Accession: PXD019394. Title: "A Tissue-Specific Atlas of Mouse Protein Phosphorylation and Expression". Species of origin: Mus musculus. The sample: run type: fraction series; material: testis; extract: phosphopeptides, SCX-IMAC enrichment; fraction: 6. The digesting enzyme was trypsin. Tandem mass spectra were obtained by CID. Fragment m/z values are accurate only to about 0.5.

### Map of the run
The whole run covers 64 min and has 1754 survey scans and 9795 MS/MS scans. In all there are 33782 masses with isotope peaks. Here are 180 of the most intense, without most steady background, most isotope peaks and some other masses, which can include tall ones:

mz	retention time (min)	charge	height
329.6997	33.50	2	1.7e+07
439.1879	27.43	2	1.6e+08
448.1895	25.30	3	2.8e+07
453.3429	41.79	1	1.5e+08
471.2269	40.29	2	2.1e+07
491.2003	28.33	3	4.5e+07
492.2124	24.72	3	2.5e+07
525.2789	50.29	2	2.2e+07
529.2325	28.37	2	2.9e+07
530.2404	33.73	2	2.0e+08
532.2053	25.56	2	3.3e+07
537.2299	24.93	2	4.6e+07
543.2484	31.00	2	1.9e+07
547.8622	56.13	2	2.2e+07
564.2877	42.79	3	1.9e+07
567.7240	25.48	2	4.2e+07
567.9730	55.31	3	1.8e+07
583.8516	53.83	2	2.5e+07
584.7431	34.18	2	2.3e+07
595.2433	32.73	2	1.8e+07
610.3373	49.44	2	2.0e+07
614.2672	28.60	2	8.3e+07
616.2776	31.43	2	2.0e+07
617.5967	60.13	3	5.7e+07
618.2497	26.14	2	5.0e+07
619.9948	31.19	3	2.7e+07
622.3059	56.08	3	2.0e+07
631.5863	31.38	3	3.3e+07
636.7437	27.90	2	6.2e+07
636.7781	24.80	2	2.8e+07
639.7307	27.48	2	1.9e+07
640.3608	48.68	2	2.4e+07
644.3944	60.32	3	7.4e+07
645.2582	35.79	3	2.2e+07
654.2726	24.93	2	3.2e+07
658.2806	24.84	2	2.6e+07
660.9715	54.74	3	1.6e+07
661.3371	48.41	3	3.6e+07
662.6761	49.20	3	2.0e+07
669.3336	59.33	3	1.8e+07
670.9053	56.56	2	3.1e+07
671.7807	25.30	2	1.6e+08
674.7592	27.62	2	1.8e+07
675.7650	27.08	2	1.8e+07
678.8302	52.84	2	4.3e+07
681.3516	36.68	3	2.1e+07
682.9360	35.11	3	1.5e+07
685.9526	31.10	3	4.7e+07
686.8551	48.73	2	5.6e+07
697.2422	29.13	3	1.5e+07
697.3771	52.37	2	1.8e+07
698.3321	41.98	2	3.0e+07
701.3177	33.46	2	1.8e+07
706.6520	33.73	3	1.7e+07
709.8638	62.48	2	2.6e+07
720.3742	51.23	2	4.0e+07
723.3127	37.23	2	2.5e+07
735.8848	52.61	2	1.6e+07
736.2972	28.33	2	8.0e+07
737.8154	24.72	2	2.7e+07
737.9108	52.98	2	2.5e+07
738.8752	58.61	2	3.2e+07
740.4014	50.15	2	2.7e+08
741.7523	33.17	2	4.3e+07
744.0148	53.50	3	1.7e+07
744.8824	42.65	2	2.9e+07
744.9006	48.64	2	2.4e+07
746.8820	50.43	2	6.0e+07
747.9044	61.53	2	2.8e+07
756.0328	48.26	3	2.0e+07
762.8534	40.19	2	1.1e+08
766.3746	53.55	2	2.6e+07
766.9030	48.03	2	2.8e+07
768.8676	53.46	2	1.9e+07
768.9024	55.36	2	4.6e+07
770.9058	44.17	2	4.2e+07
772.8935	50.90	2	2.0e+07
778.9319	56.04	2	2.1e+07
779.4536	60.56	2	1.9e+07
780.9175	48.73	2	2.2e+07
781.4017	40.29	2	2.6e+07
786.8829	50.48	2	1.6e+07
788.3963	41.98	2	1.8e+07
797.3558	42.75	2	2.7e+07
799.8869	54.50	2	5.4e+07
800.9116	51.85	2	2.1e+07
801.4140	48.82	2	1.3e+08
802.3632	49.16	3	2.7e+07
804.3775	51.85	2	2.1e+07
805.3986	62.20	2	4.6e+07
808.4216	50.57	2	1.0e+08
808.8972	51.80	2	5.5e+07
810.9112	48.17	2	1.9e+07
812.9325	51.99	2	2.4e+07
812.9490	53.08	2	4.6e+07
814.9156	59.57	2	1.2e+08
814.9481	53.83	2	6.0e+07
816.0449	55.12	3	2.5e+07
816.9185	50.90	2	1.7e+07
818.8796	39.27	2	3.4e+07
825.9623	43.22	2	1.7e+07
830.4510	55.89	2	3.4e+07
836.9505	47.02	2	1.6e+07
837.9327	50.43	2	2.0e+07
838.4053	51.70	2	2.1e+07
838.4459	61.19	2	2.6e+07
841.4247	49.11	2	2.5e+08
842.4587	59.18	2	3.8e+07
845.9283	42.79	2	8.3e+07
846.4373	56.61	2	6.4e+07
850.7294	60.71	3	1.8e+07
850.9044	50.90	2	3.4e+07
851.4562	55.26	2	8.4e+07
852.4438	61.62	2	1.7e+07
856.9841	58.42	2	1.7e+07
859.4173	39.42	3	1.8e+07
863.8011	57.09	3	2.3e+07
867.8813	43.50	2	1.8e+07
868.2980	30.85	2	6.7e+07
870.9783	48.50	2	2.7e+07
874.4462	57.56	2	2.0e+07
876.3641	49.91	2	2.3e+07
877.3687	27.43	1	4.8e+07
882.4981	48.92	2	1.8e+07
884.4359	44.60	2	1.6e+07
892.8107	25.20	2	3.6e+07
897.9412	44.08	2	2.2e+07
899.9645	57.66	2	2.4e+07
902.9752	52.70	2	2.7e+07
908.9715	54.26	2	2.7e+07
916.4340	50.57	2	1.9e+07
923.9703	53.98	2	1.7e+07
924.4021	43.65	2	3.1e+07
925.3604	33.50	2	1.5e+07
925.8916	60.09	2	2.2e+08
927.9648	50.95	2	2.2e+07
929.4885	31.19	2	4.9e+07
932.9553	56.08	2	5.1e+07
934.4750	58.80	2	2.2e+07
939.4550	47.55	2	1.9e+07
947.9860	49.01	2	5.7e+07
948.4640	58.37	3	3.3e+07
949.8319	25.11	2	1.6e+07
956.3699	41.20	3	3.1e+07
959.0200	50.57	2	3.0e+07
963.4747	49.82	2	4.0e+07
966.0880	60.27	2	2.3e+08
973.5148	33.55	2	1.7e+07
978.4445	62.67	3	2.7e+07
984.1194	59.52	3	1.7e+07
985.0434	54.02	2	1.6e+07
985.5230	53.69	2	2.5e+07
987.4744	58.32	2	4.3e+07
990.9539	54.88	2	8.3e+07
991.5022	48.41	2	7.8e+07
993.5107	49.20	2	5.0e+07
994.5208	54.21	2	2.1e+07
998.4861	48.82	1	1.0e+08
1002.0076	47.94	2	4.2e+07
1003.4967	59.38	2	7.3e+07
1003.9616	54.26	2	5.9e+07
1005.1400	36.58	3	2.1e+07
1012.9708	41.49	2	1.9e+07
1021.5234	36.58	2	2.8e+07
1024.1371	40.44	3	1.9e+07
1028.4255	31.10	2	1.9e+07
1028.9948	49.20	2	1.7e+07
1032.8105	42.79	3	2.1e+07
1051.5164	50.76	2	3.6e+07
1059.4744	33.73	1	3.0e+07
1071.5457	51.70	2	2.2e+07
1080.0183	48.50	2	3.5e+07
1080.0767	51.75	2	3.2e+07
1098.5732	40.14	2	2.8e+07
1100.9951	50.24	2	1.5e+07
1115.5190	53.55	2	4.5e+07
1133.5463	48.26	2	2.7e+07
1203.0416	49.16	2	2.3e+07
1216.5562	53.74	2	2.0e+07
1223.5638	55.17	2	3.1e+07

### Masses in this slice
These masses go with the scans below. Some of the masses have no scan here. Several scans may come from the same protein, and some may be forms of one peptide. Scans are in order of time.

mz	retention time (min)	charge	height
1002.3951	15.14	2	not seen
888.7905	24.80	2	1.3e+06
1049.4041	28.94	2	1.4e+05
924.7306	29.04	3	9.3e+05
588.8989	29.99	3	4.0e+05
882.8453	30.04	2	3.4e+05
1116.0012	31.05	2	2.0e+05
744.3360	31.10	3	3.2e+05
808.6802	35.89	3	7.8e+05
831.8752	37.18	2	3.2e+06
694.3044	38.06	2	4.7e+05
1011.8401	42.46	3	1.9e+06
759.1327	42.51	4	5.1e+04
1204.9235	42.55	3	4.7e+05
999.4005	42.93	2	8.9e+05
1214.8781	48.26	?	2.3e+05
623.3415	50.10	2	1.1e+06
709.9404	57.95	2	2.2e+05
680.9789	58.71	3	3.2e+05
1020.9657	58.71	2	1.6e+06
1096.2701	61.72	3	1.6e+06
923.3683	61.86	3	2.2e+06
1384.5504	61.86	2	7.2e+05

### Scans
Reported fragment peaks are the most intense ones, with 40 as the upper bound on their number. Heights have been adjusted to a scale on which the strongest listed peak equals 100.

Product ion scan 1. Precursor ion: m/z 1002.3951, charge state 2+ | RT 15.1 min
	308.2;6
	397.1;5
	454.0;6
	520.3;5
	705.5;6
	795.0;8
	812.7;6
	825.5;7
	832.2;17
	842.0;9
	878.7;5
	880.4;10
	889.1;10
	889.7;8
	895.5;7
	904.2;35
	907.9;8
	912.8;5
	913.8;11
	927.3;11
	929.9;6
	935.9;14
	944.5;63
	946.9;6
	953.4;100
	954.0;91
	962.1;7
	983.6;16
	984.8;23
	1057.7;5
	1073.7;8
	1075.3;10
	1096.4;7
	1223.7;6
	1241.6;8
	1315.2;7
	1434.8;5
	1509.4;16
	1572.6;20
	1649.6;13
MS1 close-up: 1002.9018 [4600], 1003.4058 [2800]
Ranked matches: {"KQSAGPNS(ph)PTGGGGGGGS(ph)GGTR": 0.30, "KQS(ph)AGPNS(ph)PTGGGGGGGSGGTR": 0.25, "KQSAGPNS(ph)PTGGGGGGGSGGT(ph)R": 0.15, "KQSAGPNS(ph)PT(ph)GGGGGGGSGGTR": 0.05}
Annotated peaks (first sequence):
	308.2;6 = none
	397.1;5 = b4-H2O
	454.0;6 = none
	520.3;5 = y13-H2O++
	705.5;6 = none
	795.0;8 = none
	812.7;6 = none
	825.5;7 = none
	832.2;17 = b8-H2O
	842.0;9 = none
	878.7;5 = none
	880.4;10 = none
	889.1;10 = none
	889.7;8 = none
	895.5;7 = none
	904.2;35 = none
	907.9;8 = none
	912.8;5 = none
	913.8;11 = none
	927.3;11 = none
	929.9;6 = none
	935.9;14 = none
	944.5;63 = none
	946.9;6 = none
	953.4;100 = p-H3PO4++
	954.0;91 = none
	962.1;7 = none
	983.6;16 = none
	984.8;23 = none
	1057.7;5 = none
	1073.7;8 = none
	1075.3;10 = none
	1096.4;7 = none
	1223.7;6 = none
	1241.6;8 = none
	1315.2;7 = none
	1434.8;5 = none
	1509.4;16 = none
	1572.6;20 = y18-NH3
	1649.6;13 = y20-H3PO4

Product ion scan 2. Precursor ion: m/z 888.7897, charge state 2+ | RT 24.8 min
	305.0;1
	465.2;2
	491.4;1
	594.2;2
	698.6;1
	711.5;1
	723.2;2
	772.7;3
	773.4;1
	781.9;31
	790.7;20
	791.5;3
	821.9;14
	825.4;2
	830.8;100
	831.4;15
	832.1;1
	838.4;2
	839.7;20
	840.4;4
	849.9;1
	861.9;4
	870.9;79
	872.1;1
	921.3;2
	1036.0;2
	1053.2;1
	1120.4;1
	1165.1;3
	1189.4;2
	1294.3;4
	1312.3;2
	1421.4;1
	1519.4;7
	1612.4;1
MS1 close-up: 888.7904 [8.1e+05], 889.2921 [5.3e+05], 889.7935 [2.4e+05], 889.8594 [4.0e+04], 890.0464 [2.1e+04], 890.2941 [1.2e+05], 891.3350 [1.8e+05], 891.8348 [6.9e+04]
Ranked matches: {"EKTMS(ph)S(ph)DDEEC(cam)SAK": 0.60, "EKT(ph)MSS(ph)DDEEC(cam)SAK": 0.25}
Annotated peaks (first sequence):
	305.0;1 = none
	465.2;2 = y4
	491.4;1 = none
	594.2;2 = y5
	698.6;1 = none
	711.5;1 = none
	723.2;2 = y6
	772.7;3 = none
	773.4;1 = none
	781.9;31 = none
	790.7;20 = none
	791.5;3 = none
	821.9;14 = none
	825.4;2 = none
	830.8;100 = none
	831.4;15 = none
	832.1;1 = none
	838.4;2 = none
	839.7;20 = p-H3PO4++
	840.4;4 = none
	849.9;1 = none
	861.9;4 = none
	870.9;79 = none
	872.1;1 = none
	921.3;2 = none
	1036.0;2 = none
	1053.2;1 = none
	1120.4;1 = none
	1165.1;3 = none
	1189.4;2 = y10-H3PO4
	1294.3;4 = b10-H2O
	1312.3;2 = b10
	1421.4;1 = y12-H3PO4
	1519.4;7 = y12
	1612.4;1 = none

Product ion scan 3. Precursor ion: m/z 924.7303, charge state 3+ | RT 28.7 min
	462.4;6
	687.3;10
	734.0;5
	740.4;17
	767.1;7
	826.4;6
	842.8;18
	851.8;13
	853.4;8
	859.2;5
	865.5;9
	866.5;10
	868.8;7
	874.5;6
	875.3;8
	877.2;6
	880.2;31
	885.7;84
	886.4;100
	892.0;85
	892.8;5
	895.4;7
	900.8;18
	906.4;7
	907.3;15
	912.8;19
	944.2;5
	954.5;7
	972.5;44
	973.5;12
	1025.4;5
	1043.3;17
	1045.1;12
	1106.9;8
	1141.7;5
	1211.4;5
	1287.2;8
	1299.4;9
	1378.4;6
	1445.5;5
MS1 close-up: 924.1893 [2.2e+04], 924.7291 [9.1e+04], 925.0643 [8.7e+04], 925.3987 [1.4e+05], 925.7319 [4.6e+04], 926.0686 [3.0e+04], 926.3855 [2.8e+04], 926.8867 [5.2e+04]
Ranked matches: {"AKPAAQS(ph)EEETATS(ph)PAASPTPQSAER": 0.65, "AKPAAQSEEET(ph)ATS(ph)PAASPTPQSAER": 0.15, "AKPAAQSEEETAT(ph)S(ph)PAASPTPQSAER": 0.10, "AKPAAQS(ph)EEETAT(ph)SPAASPTPQSAER": 0.05}
Annotated peaks (first sequence):
	462.4;6 = y4
	687.3;10 = y6
	734.0;5 = none
	740.4;17 = y14++
	767.1;7 = none
	826.4;6 = y16++
	842.8;18 = none
	851.8;13 = b17-H3PO4++
	853.4;8 = none
	859.2;5 = none
	865.5;9 = b16++
	866.5;10 = none
	868.8;7 = none
	874.5;6 = none
	875.3;8 = none
	877.2;6 = none
	880.2;31 = none
	885.7;84 = y8
	886.4;100 = none
	892.0;85 = p-H3PO4+++
	892.8;5 = none
	895.4;7 = b18-H3PO4++
	900.8;18 = b17++
	906.4;7 = y18-H3PO4++
	907.3;15 = none
	912.8;19 = none
	944.2;5 = none
	954.5;7 = y9-H2O
	972.5;44 = y9
	973.5;12 = y9 iso1
	1025.4;5 = y10-H2O
	1043.3;17 = none
	1045.1;12 = none
	1106.9;8 = b22-H3PO4++
	1141.7;5 = none
	1211.4;5 = y12
	1287.2;8 = y24++
	1299.4;9 = b25++
	1378.4;6 = y13
	1445.5;5 = none

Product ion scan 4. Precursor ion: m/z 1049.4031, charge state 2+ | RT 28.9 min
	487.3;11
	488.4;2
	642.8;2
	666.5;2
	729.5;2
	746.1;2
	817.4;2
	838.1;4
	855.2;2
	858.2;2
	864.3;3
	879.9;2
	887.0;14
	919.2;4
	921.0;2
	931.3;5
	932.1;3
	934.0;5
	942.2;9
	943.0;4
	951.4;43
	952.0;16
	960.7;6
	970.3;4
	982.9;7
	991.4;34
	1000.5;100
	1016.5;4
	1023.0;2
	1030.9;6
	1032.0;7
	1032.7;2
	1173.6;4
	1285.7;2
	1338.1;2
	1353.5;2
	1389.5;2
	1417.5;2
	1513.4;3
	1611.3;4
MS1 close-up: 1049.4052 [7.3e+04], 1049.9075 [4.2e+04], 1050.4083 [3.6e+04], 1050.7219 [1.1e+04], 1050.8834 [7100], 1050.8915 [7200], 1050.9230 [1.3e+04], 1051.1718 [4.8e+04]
Ranked matches: {"SAS(ph)S(ph)DTSEELNSQDSPKR": 0.65, "SAS(ph)SDT(ph)SEELNSQDSPKR": 0.10, "S(ph)ASS(ph)DTSEELNSQDSPKR": 0.05, "SAS(ph)SDTS(ph)EELNSQDSPKR": 0.05}
Annotated peaks (first sequence):
	487.3;11 = y4
	488.4;2 = y4 iso1
	642.8;2 = y11-H2O++
	666.5;2 = none
	729.5;2 = none
	746.1;2 = y13++
	817.4;2 = y7
	838.1;4 = y15-H3PO4++
	855.2;2 = none
	858.2;2 = none
	864.3;3 = none
	879.9;2 = none
	887.0;14 = y15++
	919.2;4 = none
	921.0;2 = none
	931.3;5 = y8
	932.1;3 = none
	934.0;5 = none
	942.2;9 = none
	943.0;4 = none
	951.4;43 = none
	952.0;16 = none
	960.7;6 = none
	970.3;4 = y16++
	982.9;7 = none
	991.4;34 = none
	1000.5;100 = p-H3PO4++
	1016.5;4 = none
	1023.0;2 = none
	1030.9;6 = none
	1032.0;7 = none
	1032.7;2 = none
	1173.6;4 = y10
	1285.7;2 = none
	1338.1;2 = none
	1353.5;2 = none
	1389.5;2 = y12
	1417.5;2 = none
	1513.4;3 = b14-H3PO4
	1611.3;4 = b14

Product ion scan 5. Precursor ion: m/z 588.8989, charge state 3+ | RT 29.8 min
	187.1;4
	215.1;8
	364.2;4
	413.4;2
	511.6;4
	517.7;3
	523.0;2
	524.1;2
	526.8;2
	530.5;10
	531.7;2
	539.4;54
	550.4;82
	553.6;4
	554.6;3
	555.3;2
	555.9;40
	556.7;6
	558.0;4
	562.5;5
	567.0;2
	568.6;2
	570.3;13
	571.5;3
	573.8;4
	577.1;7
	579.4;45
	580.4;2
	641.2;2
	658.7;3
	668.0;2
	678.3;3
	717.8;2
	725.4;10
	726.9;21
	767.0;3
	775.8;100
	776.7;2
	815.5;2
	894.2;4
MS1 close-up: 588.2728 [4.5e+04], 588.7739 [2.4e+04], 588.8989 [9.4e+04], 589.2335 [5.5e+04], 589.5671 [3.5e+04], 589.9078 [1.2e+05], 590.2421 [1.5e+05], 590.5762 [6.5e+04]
Ranked matches: {"TLTDEVNS(ph)PDS(ph)DRR": 0.85, "TLT(ph)DEVNS(ph)PDSDRR": 0.15}
Annotated peaks (first sequence):
	187.1;4 = a2
	215.1;8 = b2
	364.2;4 = y6-H3PO4++
	413.4;2 = none
	511.6;4 = none
	517.7;3 = y12+++
	523.0;2 = none
	524.1;2 = none
	526.8;2 = none
	530.5;10 = none
	531.7;2 = none
	539.4;54 = none
	550.4;82 = none
	553.6;4 = none
	554.6;3 = none
	555.3;2 = none
	555.9;40 = none
	556.7;6 = none
	558.0;4 = none
	562.5;5 = none
	567.0;2 = none
	568.6;2 = none
	570.3;13 = none
	571.5;3 = none
	573.8;4 = none
	577.1;7 = none
	579.4;45 = none
	580.4;2 = none
	641.2;2 = none
	658.7;3 = none
	668.0;2 = y10++
	678.3;3 = none
	717.8;2 = b12++
	725.4;10 = y11++
	726.9;21 = y12-H3PO4++
	767.0;3 = none
	775.8;100 = y12++
	776.7;2 = none
	815.5;2 = none
	894.2;4 = none

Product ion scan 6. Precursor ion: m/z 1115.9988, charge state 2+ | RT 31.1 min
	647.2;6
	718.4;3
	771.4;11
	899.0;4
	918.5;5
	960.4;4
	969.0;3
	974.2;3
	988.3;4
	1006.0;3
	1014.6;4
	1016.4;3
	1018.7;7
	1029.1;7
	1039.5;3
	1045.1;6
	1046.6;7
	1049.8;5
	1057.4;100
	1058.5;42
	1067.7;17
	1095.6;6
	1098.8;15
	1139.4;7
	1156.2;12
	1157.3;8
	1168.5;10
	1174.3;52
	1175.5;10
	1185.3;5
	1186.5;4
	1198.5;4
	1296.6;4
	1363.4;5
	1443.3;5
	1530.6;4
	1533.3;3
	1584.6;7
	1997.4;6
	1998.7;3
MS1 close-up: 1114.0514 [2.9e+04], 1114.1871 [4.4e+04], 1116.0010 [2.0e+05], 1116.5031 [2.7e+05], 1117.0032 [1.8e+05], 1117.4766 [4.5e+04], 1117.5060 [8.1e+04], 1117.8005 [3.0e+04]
Ranked matches: {"SLEEDQSEQQPPSEAQDVSK": 0.90}
Annotated peaks:
	647.2;6 = y6
	718.4;3 = none
	771.4;11 = b7-H2O
	899.0;4 = none
	918.5;5 = b8
	960.4;4 = y9
	969.0;3 = none
	974.2;3 = none
	988.3;4 = none
	1006.0;3 = none
	1014.6;4 = none
	1016.4;3 = none
	1018.7;7 = none
	1029.1;7 = none
	1039.5;3 = y10-H2O
	1045.1;6 = none
	1046.6;7 = none
	1049.8;5 = none
	1057.4;100 = y10
	1058.5;42 = y10 iso1
	1067.7;17 = none
	1095.6;6 = none
	1098.8;15 = none
	1139.4;7 = none
	1156.2;12 = b10-H2O
	1157.3;8 = none
	1168.5;10 = y11-NH3
	1174.3;52 = b10
	1175.5;10 = none
	1185.3;5 = y11
	1186.5;4 = y11 iso1
	1198.5;4 = none
	1296.6;4 = none
	1363.4;5 = none
	1443.3;5 = none
	1530.6;4 = none
	1533.3;3 = none
	1584.6;7 = b14
	1997.4;6 = none
	1998.7;3 = none

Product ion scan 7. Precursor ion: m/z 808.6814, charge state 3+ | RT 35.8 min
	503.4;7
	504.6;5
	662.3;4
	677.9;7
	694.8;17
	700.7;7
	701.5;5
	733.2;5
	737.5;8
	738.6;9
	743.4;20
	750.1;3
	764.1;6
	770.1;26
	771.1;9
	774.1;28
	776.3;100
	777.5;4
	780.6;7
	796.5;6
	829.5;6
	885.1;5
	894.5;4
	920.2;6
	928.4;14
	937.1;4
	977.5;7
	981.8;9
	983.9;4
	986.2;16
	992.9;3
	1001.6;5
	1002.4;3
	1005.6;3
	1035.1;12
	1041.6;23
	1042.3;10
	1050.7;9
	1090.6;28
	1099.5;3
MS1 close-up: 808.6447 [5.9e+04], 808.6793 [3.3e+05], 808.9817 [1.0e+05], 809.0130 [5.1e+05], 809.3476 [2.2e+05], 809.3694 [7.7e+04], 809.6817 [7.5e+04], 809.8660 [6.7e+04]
Ranked matches: {"LLEDS(ph)ES(ph)GEEAVGSNGSSLQKK": 0.45, "LLEDS(ph)ESGEEAVGSNGSS(ph)LQKK": 0.10, "LLEDS(ph)ESGEEAVGSNGS(ph)SLQKK": 0.10, "LLEDS(ph)ESGEEAVGS(ph)NGSSLQKK": 0.10}
Annotated peaks (first sequence):
	503.4;7 = y10++
	504.6;5 = none
	662.3;4 = none
	677.9;7 = none
	694.8;17 = none
	700.7;7 = none
	701.5;5 = none
	733.2;5 = none
	737.5;8 = none
	738.6;9 = b13++ or y21-H3PO4+++
	743.4;20 = none
	750.1;3 = none
	764.1;6 = none
	770.1;26 = none
	771.1;9 = none
	774.1;28 = none
	776.3;100 = p-H3PO4+++
	777.5;4 = none
	780.6;7 = y16-H3PO4++
	796.5;6 = none
	829.5;6 = y16++
	885.1;5 = none
	894.5;4 = none
	920.2;6 = none
	928.4;14 = y18-H3PO4++
	937.1;4 = none
	977.5;7 = y18++
	981.8;9 = none
	983.9;4 = none
	986.2;16 = y19-H3PO4++
	992.9;3 = none
	1001.6;5 = none
	1002.4;3 = none
	1005.6;3 = y10
	1035.1;12 = y19++
	1041.6;23 = none
	1042.3;10 = none
	1050.7;9 = y20-H3PO4++
	1090.6;28 = b21-H3PO4++ or y20-H2O++
	1099.5;3 = y20++

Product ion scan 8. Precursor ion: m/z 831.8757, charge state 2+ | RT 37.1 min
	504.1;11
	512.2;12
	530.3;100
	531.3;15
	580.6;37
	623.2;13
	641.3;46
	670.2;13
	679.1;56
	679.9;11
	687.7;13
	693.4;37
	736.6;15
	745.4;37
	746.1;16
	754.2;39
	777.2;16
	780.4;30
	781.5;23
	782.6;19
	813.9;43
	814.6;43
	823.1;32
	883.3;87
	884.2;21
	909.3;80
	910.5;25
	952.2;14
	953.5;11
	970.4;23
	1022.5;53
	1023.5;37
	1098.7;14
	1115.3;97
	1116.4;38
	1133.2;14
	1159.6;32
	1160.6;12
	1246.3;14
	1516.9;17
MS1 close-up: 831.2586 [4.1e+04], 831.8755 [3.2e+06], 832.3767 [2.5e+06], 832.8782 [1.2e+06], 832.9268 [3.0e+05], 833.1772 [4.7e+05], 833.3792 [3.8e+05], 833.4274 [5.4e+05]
Ranked matches: {"(ac)-MDQSHLESYPTGQK": 0.99}
Annotated peaks:
	504.1;11 = b4
	512.2;12 = y5-H2O or y9++
	530.3;100 = y5
	531.3;15 = y5 iso1
	580.6;37 = y10++
	623.2;13 = b5-H2O
	641.3;46 = b5
	670.2;13 = none
	679.1;56 = none
	679.9;11 = none
	687.7;13 = y12++
	693.4;37 = y6
	736.6;15 = none
	745.4;37 = y13++
	746.1;16 = none
	754.2;39 = b6
	777.2;16 = none
	780.4;30 = y7
	781.5;23 = none
	782.6;19 = none
	813.9;43 = none
	814.6;43 = none
	823.1;32 = p-H2O++
	883.3;87 = b7
	884.2;21 = b7 iso1
	909.3;80 = y8
	910.5;25 = y8 iso1
	952.2;14 = none
	953.5;11 = none
	970.4;23 = b8
	1022.5;53 = y9
	1023.5;37 = y9 iso1
	1098.7;14 = none
	1115.3;97 = none
	1116.4;38 = none
	1133.2;14 = none
	1159.6;32 = y10
	1160.6;12 = y10 iso1
	1246.3;14 = none
	1516.9;17 = none

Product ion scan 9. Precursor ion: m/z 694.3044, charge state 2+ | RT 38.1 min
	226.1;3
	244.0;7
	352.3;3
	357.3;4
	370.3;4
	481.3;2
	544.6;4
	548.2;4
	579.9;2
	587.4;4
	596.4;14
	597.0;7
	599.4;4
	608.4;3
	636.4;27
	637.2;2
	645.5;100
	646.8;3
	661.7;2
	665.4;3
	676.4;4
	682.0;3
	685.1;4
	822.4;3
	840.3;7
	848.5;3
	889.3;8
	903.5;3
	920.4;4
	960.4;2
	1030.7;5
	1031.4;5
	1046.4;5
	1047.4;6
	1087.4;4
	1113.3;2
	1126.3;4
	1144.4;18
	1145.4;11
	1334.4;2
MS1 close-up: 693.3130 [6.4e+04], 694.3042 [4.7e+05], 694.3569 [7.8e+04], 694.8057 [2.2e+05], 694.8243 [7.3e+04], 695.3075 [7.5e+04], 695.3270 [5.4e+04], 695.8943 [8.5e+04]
Ranked matches: {"RGSS(ph)PGS(ph)LEIPK": 0.95}
Annotated peaks:
	226.1;3 = y2-H2O
	244.0;7 = y2
	352.3;3 = none
	357.3;4 = y3
	370.3;4 = b4-H3PO4
	481.3;2 = none
	544.6;4 = none
	548.2;4 = b5-NH3
	579.9;2 = none
	587.4;4 = none
	596.4;14 = none
	597.0;7 = none
	599.4;4 = y5
	608.4;3 = none
	636.4;27 = none
	637.2;2 = none
	645.5;100 = p-H3PO4++
	646.8;3 = none
	661.7;2 = none
	665.4;3 = none
	676.4;4 = none
	682.0;3 = none
	685.1;4 = none
	822.4;3 = y8-H3PO4
	840.3;7 = none
	848.5;3 = none
	889.3;8 = none
	903.5;3 = y8-NH3
	920.4;4 = y8
	960.4;2 = none
	1030.7;5 = none
	1031.4;5 = b9
	1046.4;5 = b10-H3PO4
	1047.4;6 = none
	1087.4;4 = y9
	1113.3;2 = none
	1126.3;4 = b10-H2O
	1144.4;18 = b10
	1145.4;11 = b10 iso1
	1334.4;2 = none

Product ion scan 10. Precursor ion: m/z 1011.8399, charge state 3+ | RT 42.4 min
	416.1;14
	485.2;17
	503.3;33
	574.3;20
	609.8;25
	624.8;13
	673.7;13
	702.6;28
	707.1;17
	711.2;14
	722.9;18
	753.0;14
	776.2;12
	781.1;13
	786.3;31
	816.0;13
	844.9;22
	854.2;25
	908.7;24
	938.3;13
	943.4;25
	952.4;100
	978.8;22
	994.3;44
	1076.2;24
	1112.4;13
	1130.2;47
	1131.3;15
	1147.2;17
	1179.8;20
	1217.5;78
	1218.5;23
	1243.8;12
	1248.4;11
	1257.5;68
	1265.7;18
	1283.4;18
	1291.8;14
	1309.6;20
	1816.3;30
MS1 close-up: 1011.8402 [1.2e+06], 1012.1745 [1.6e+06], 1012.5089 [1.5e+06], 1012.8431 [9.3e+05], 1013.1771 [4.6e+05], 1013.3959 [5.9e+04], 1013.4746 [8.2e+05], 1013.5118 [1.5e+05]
Ranked matches: {"LSTPLQTNC(cam)TASESVVQSPSVATTASPATK": 0.90}
Annotated peaks:
	416.1;14 = y4
	485.2;17 = y5-H2O
	503.3;33 = y5
	574.3;20 = y6
	609.8;25 = none
	624.8;13 = none
	673.7;13 = none
	702.6;28 = none
	707.1;17 = none
	711.2;14 = none
	722.9;18 = y15++
	753.0;14 = none
	776.2;12 = y8
	781.1;13 = none
	786.3;31 = b15-H2O++
	816.0;13 = y17++
	844.9;22 = b16++
	854.2;25 = none
	908.7;24 = b17++
	938.3;13 = none
	943.4;25 = b18-H2O++
	952.4;100 = b18++
	978.8;22 = none
	994.3;44 = none
	1076.2;24 = none
	1112.4;13 = y12-H2O
	1130.2;47 = none
	1131.3;15 = none
	1147.2;17 = y23++
	1179.8;20 = none
	1217.5;78 = y13
	1218.5;23 = y13 iso1
	1243.8;12 = none
	1248.4;11 = none
	1257.5;68 = b12-NH3 or b25-H2O++
	1265.7;18 = none
	1283.4;18 = none
	1291.8;14 = none
	1309.6;20 = none
	1816.3;30 = none

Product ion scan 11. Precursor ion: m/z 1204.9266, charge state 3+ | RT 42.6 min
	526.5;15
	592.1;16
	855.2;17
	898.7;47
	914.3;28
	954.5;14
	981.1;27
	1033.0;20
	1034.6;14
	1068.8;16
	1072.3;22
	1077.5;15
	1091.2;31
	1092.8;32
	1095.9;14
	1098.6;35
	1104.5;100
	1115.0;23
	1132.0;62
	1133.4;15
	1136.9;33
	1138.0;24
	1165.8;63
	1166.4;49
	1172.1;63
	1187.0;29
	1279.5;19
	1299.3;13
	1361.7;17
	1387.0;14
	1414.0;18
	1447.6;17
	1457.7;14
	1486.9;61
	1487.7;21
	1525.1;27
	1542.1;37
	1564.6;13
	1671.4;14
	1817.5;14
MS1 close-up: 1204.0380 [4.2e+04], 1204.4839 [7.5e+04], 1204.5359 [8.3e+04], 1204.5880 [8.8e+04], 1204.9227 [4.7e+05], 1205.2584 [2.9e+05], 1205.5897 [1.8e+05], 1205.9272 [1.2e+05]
Ranked matches: {"LSTPLQTNC(cam)TASESVVQS(ph)PSVATTASPATKEQIK selected as M+1": 0.25, "LSTPLQTNC(cam)TASESVVQSPSVATTAS(ph)PATKEQIK selected as M+1": 0.20}
Annotated peaks (first sequence):
	526.5;15 = none
	592.1;16 = none
	855.2;17 = b8
	898.7;47 = y17++
	914.3;28 = y8
	954.5;14 = none
	981.1;27 = none
	1033.0;20 = none
	1034.6;14 = none
	1068.8;16 = none
	1072.3;22 = y10
	1077.5;15 = none
	1091.2;31 = none
	1092.8;32 = none
	1095.9;14 = y21-H2O++
	1098.6;35 = none
	1104.5;100 = none
	1115.0;23 = none
	1132.0;62 = none
	1133.4;15 = none
	1136.9;33 = none
	1138.0;24 = none
	1165.8;63 = none
	1166.4;49 = none
	1172.1;63 = p-H3PO4+++
	1187.0;29 = none
	1279.5;19 = none
	1299.3;13 = y25++
	1361.7;17 = none
	1387.0;14 = y27-H3PO4++
	1414.0;18 = none
	1447.6;17 = none
	1457.7;14 = none
	1486.9;61 = y28++
	1487.7;21 = none
	1525.1;27 = none
	1542.1;37 = none
	1564.6;13 = none
	1671.4;14 = none
	1817.5;14 = none

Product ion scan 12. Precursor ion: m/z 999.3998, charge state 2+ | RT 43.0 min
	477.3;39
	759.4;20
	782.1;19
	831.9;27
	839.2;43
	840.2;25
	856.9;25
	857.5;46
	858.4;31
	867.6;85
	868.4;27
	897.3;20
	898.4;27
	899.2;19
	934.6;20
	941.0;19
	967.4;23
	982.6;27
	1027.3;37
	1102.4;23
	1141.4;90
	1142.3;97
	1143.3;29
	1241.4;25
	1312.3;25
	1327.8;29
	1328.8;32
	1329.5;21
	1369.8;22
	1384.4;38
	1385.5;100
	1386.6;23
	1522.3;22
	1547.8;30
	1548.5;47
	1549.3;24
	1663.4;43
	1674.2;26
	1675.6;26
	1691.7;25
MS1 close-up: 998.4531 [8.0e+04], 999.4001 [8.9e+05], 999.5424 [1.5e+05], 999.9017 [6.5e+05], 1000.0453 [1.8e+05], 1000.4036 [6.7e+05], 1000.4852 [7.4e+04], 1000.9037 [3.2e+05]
Ranked matches: {"TYADYGSVDEC(cam)MEGIC(cam)K": 0.99}
Annotated peaks:
	477.3;39 = y4
	759.4;20 = none
	782.1;19 = none
	831.9;27 = y14++
	839.2;43 = none
	840.2;25 = none
	856.9;25 = none
	857.5;46 = b8
	858.4;31 = b8 iso1
	867.6;85 = y15++
	868.4;27 = none
	897.3;20 = y7
	898.4;27 = none
	899.2;19 = none
	934.6;20 = none
	941.0;19 = none
	967.4;23 = none
	982.6;27 = none
	1027.3;37 = none
	1102.4;23 = none
	1141.4;90 = y9
	1142.3;97 = none
	1143.3;29 = none
	1241.4;25 = none
	1312.3;25 = none
	1327.8;29 = y11
	1328.8;32 = none
	1329.5;21 = none
	1369.8;22 = none
	1384.4;38 = y12
	1385.5;100 = none
	1386.6;23 = none
	1522.3;22 = none
	1547.8;30 = y13
	1548.5;47 = none
	1549.3;24 = none
	1663.4;43 = none
	1674.2;26 = none
	1675.6;26 = none
	1691.7;25 = b15

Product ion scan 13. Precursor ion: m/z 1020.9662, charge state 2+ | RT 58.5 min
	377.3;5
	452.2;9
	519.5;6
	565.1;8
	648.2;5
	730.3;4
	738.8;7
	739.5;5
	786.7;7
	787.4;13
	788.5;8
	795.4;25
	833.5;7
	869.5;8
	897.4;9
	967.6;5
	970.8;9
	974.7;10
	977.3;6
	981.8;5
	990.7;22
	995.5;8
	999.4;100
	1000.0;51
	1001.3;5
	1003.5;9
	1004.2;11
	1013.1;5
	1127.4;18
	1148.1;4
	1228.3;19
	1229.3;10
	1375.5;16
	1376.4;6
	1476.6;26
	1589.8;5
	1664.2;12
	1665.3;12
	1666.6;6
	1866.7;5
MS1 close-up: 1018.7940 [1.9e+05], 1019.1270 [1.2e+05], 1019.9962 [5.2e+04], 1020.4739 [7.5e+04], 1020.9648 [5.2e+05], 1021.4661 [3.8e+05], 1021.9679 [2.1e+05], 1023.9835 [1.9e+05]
Ranked matches: {"(carb)-GFGFITFTNPEHASDAMR": 0.85}
Annotated peaks:
	377.3;5 = y3
	452.2;9 = b4
	519.5;6 = none
	565.1;8 = b5
	648.2;5 = b6-H2O
	730.3;4 = none
	738.8;7 = y13++
	739.5;5 = none
	786.7;7 = none
	787.4;13 = y7
	788.5;8 = y7 iso1
	795.4;25 = b7-H2O or y14++
	833.5;7 = none
	869.5;8 = none
	897.4;9 = y16++
	967.6;5 = none
	970.8;9 = y17++
	974.7;10 = none
	977.3;6 = none
	981.8;5 = none
	990.7;22 = none
	995.5;8 = y9-H2O
	999.4;100 = none
	1000.0;51 = none
	1001.3;5 = none
	1003.5;9 = none
	1004.2;11 = none
	1013.1;5 = none
	1127.4;18 = y10
	1148.1;4 = none
	1228.3;19 = y11
	1229.3;10 = y11 iso1
	1375.5;16 = y12
	1376.4;6 = y12 iso1
	1476.6;26 = y13
	1589.8;5 = y14
	1664.2;12 = none
	1665.3;12 = none
	1666.6;6 = none
	1866.7;5 = b17

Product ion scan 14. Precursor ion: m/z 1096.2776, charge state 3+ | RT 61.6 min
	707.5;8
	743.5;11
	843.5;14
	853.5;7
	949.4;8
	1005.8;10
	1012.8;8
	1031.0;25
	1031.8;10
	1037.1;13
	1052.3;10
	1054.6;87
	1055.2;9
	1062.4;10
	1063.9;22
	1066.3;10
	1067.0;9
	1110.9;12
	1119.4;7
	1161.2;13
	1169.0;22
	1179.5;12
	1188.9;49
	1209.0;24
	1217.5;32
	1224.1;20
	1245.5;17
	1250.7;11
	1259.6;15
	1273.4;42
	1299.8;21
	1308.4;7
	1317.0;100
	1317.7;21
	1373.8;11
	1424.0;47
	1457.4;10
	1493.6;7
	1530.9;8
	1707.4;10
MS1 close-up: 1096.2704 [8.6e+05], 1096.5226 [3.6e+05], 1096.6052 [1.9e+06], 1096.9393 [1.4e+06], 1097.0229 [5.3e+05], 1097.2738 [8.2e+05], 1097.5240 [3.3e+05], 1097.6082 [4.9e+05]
Ranked matches: {"LLGGVTIAQGGVLPNIQAVLLPKKS(ph)S(ph)ATVGPK": 0.45, "LLGGVTIAQGGVLPNIQAVLLPKKS(ph)SAT(ph)VGPK": 0.20, "LLGGVTIAQGGVLPNIQAVLLPKKSS(ph)AT(ph)VGPK": 0.20}
Annotated peaks (first sequence):
	707.5;8 = b8-H2O
	743.5;11 = y13++ or b16-H2O++
	843.5;14 = none
	853.5;7 = b9
	949.4;8 = none
	1005.8;10 = none
	1012.8;8 = none
	1031.0;25 = none
	1031.8;10 = none
	1037.1;13 = none
	1052.3;10 = none
	1054.6;87 = y19++
	1055.2;9 = none
	1062.4;10 = y20-H3PO4++
	1063.9;22 = p-H3PO4+++
	1066.3;10 = none
	1067.0;9 = none
	1110.9;12 = y20++
	1119.4;7 = none
	1161.2;13 = none
	1169.0;22 = y23-H3PO4++
	1179.5;12 = none
	1188.9;49 = y22++
	1209.0;24 = none
	1217.5;32 = y23++
	1224.1;20 = none
	1245.5;17 = none
	1250.7;11 = none
	1259.6;15 = y11
	1273.4;42 = none
	1299.8;21 = none
	1308.4;7 = y25-H2O++
	1317.0;100 = y25++
	1317.7;21 = none
	1373.8;11 = y26++ or b15-NH3
	1424.0;47 = y27++
	1457.4;10 = none
	1493.6;7 = none
	1530.9;8 = y30++
	1707.4;10 = none

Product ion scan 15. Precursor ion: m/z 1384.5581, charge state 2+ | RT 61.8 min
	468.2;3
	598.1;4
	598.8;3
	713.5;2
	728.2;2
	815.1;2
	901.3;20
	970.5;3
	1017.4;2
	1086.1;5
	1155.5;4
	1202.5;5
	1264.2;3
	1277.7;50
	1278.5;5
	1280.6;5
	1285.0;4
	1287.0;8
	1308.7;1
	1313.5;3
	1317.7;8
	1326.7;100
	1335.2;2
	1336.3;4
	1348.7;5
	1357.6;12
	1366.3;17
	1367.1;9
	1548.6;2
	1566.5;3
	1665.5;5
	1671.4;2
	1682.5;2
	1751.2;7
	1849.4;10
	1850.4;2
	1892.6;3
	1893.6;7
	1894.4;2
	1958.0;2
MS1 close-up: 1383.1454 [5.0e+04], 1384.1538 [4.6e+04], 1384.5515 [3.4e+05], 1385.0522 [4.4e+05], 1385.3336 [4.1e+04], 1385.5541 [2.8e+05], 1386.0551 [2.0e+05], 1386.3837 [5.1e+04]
Ranked matches: {"ELKDLFELDS(ph)S(ph)EGEDSTDFFER": 0.90}
Annotated peaks:
	468.2;3 = b4-H2O
	598.1;4 = y4
	598.8;3 = none
	713.5;2 = none
	728.2;2 = none
	815.1;2 = none
	901.3;20 = y7
	970.5;3 = b8-H2O
	1017.4;2 = none
	1086.1;5 = none
	1155.5;4 = none
	1202.5;5 = y10
	1264.2;3 = none
	1277.7;50 = none
	1278.5;5 = none
	1280.6;5 = none
	1285.0;4 = none
	1287.0;8 = none
	1308.7;1 = none
	1313.5;3 = y11-H2O
	1317.7;8 = none
	1326.7;100 = none
	1335.2;2 = none
	1336.3;4 = none
	1348.7;5 = none
	1357.6;12 = none
	1366.3;17 = none
	1367.1;9 = none
	1548.6;2 = b12-H2O
	1566.5;3 = b12
	1665.5;5 = y13
	1671.4;2 = none
	1682.5;2 = y14-H3PO4
	1751.2;7 = none
	1849.4;10 = none
	1850.4;2 = none
	1892.6;3 = none
	1893.6;7 = y15
	1894.4;2 = y15 iso1
	1958.0;2 = none

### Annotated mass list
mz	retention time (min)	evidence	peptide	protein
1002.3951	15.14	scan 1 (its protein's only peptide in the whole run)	KQSAGPNS(ph)PTGGGGGGGS(ph)GGTR (only a guess)	Zswim8, if the peptide is right (rests on one peptide)
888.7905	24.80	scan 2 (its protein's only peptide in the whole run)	EKTMS(ph)S(ph)DDEEC(cam)SAK (site uncertain)	Ints10 (rests on one peptide)
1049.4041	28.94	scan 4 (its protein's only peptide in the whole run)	SAS(ph)S(ph)DTSEELNSQDSPKR (site uncertain)	Nherf1 (rests on one peptide)
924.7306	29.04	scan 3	AKPAAQS(ph)EEETATS(ph)PAASPTPQSAER (site uncertain)	Eif3b
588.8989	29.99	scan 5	TLTDEVNS(ph)PDS(ph)DRR (site uncertain)	Smarcc2
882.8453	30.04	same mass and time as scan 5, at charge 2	TLTDEVNS(ph)PDS(ph)DRR (site uncertain)	Smarcc2
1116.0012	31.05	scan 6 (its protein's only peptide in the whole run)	SLEEDQSEQQPPSEAQDVSK	Brdt (rests on one peptide)
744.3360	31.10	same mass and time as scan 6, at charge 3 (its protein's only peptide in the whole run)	SLEEDQSEQQPPSEAQDVSK	Brdt (rests on one peptide)
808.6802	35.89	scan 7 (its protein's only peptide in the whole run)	LLEDS(ph)ES(ph)GEEAVGSNGSSLQKK (only a guess)	Pre-mRNA-splicing factor ATP-dependent RNA helicase DHX16 (Q80TX4), if the peptide is right (rests on one peptide)
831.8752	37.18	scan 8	(ac)-MDQSHLESYPTGQK	Trpd52l3
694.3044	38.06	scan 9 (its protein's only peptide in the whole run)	RGSS(ph)PGS(ph)LEIPK	Ralgapa1 (rests on one peptide)
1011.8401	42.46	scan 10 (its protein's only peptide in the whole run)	LSTPLQTNC(cam)TASESVVQSPSVATTASPATK	Aimp1 (rests on one peptide)
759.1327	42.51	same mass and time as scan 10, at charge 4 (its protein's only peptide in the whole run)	LSTPLQTNC(cam)TASESVVQSPSVATTASPATK	Aimp1 (rests on one peptide)
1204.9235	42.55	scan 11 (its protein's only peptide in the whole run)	LSTPLQTNC(cam)TASESVVQS(ph)PSVATTASPATKEQIK selected as M+1 (only a guess)	Aimp1, if the peptide is right (rests on one peptide)
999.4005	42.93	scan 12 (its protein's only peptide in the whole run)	TYADYGSVDEC(cam)MEGIC(cam)K	Enhancer of rudimentary homolog (Q9D9P6) (rests on one peptide)
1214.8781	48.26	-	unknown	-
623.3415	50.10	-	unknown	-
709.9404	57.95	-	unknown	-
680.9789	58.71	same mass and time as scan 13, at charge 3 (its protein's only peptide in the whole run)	(carb)-GFGFITFTNPEHASDAMR	Rbm3 (rests on one peptide)
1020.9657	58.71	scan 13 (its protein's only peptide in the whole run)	(carb)-GFGFITFTNPEHASDAMR	Rbm3 (rests on one peptide)
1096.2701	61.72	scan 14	LLGGVTIAQGGVLPNIQAVLLPKKS(ph)S(ph)ATVGPK (site uncertain)	H2ax
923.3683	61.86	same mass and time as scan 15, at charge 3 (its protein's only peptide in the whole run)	ELKDLFELDS(ph)S(ph)EGEDSTDFFER	Noc2l (rests on one peptide)
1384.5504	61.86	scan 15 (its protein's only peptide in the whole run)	ELKDLFELDS(ph)S(ph)EGEDSTDFFER	Noc2l (rests on one peptide)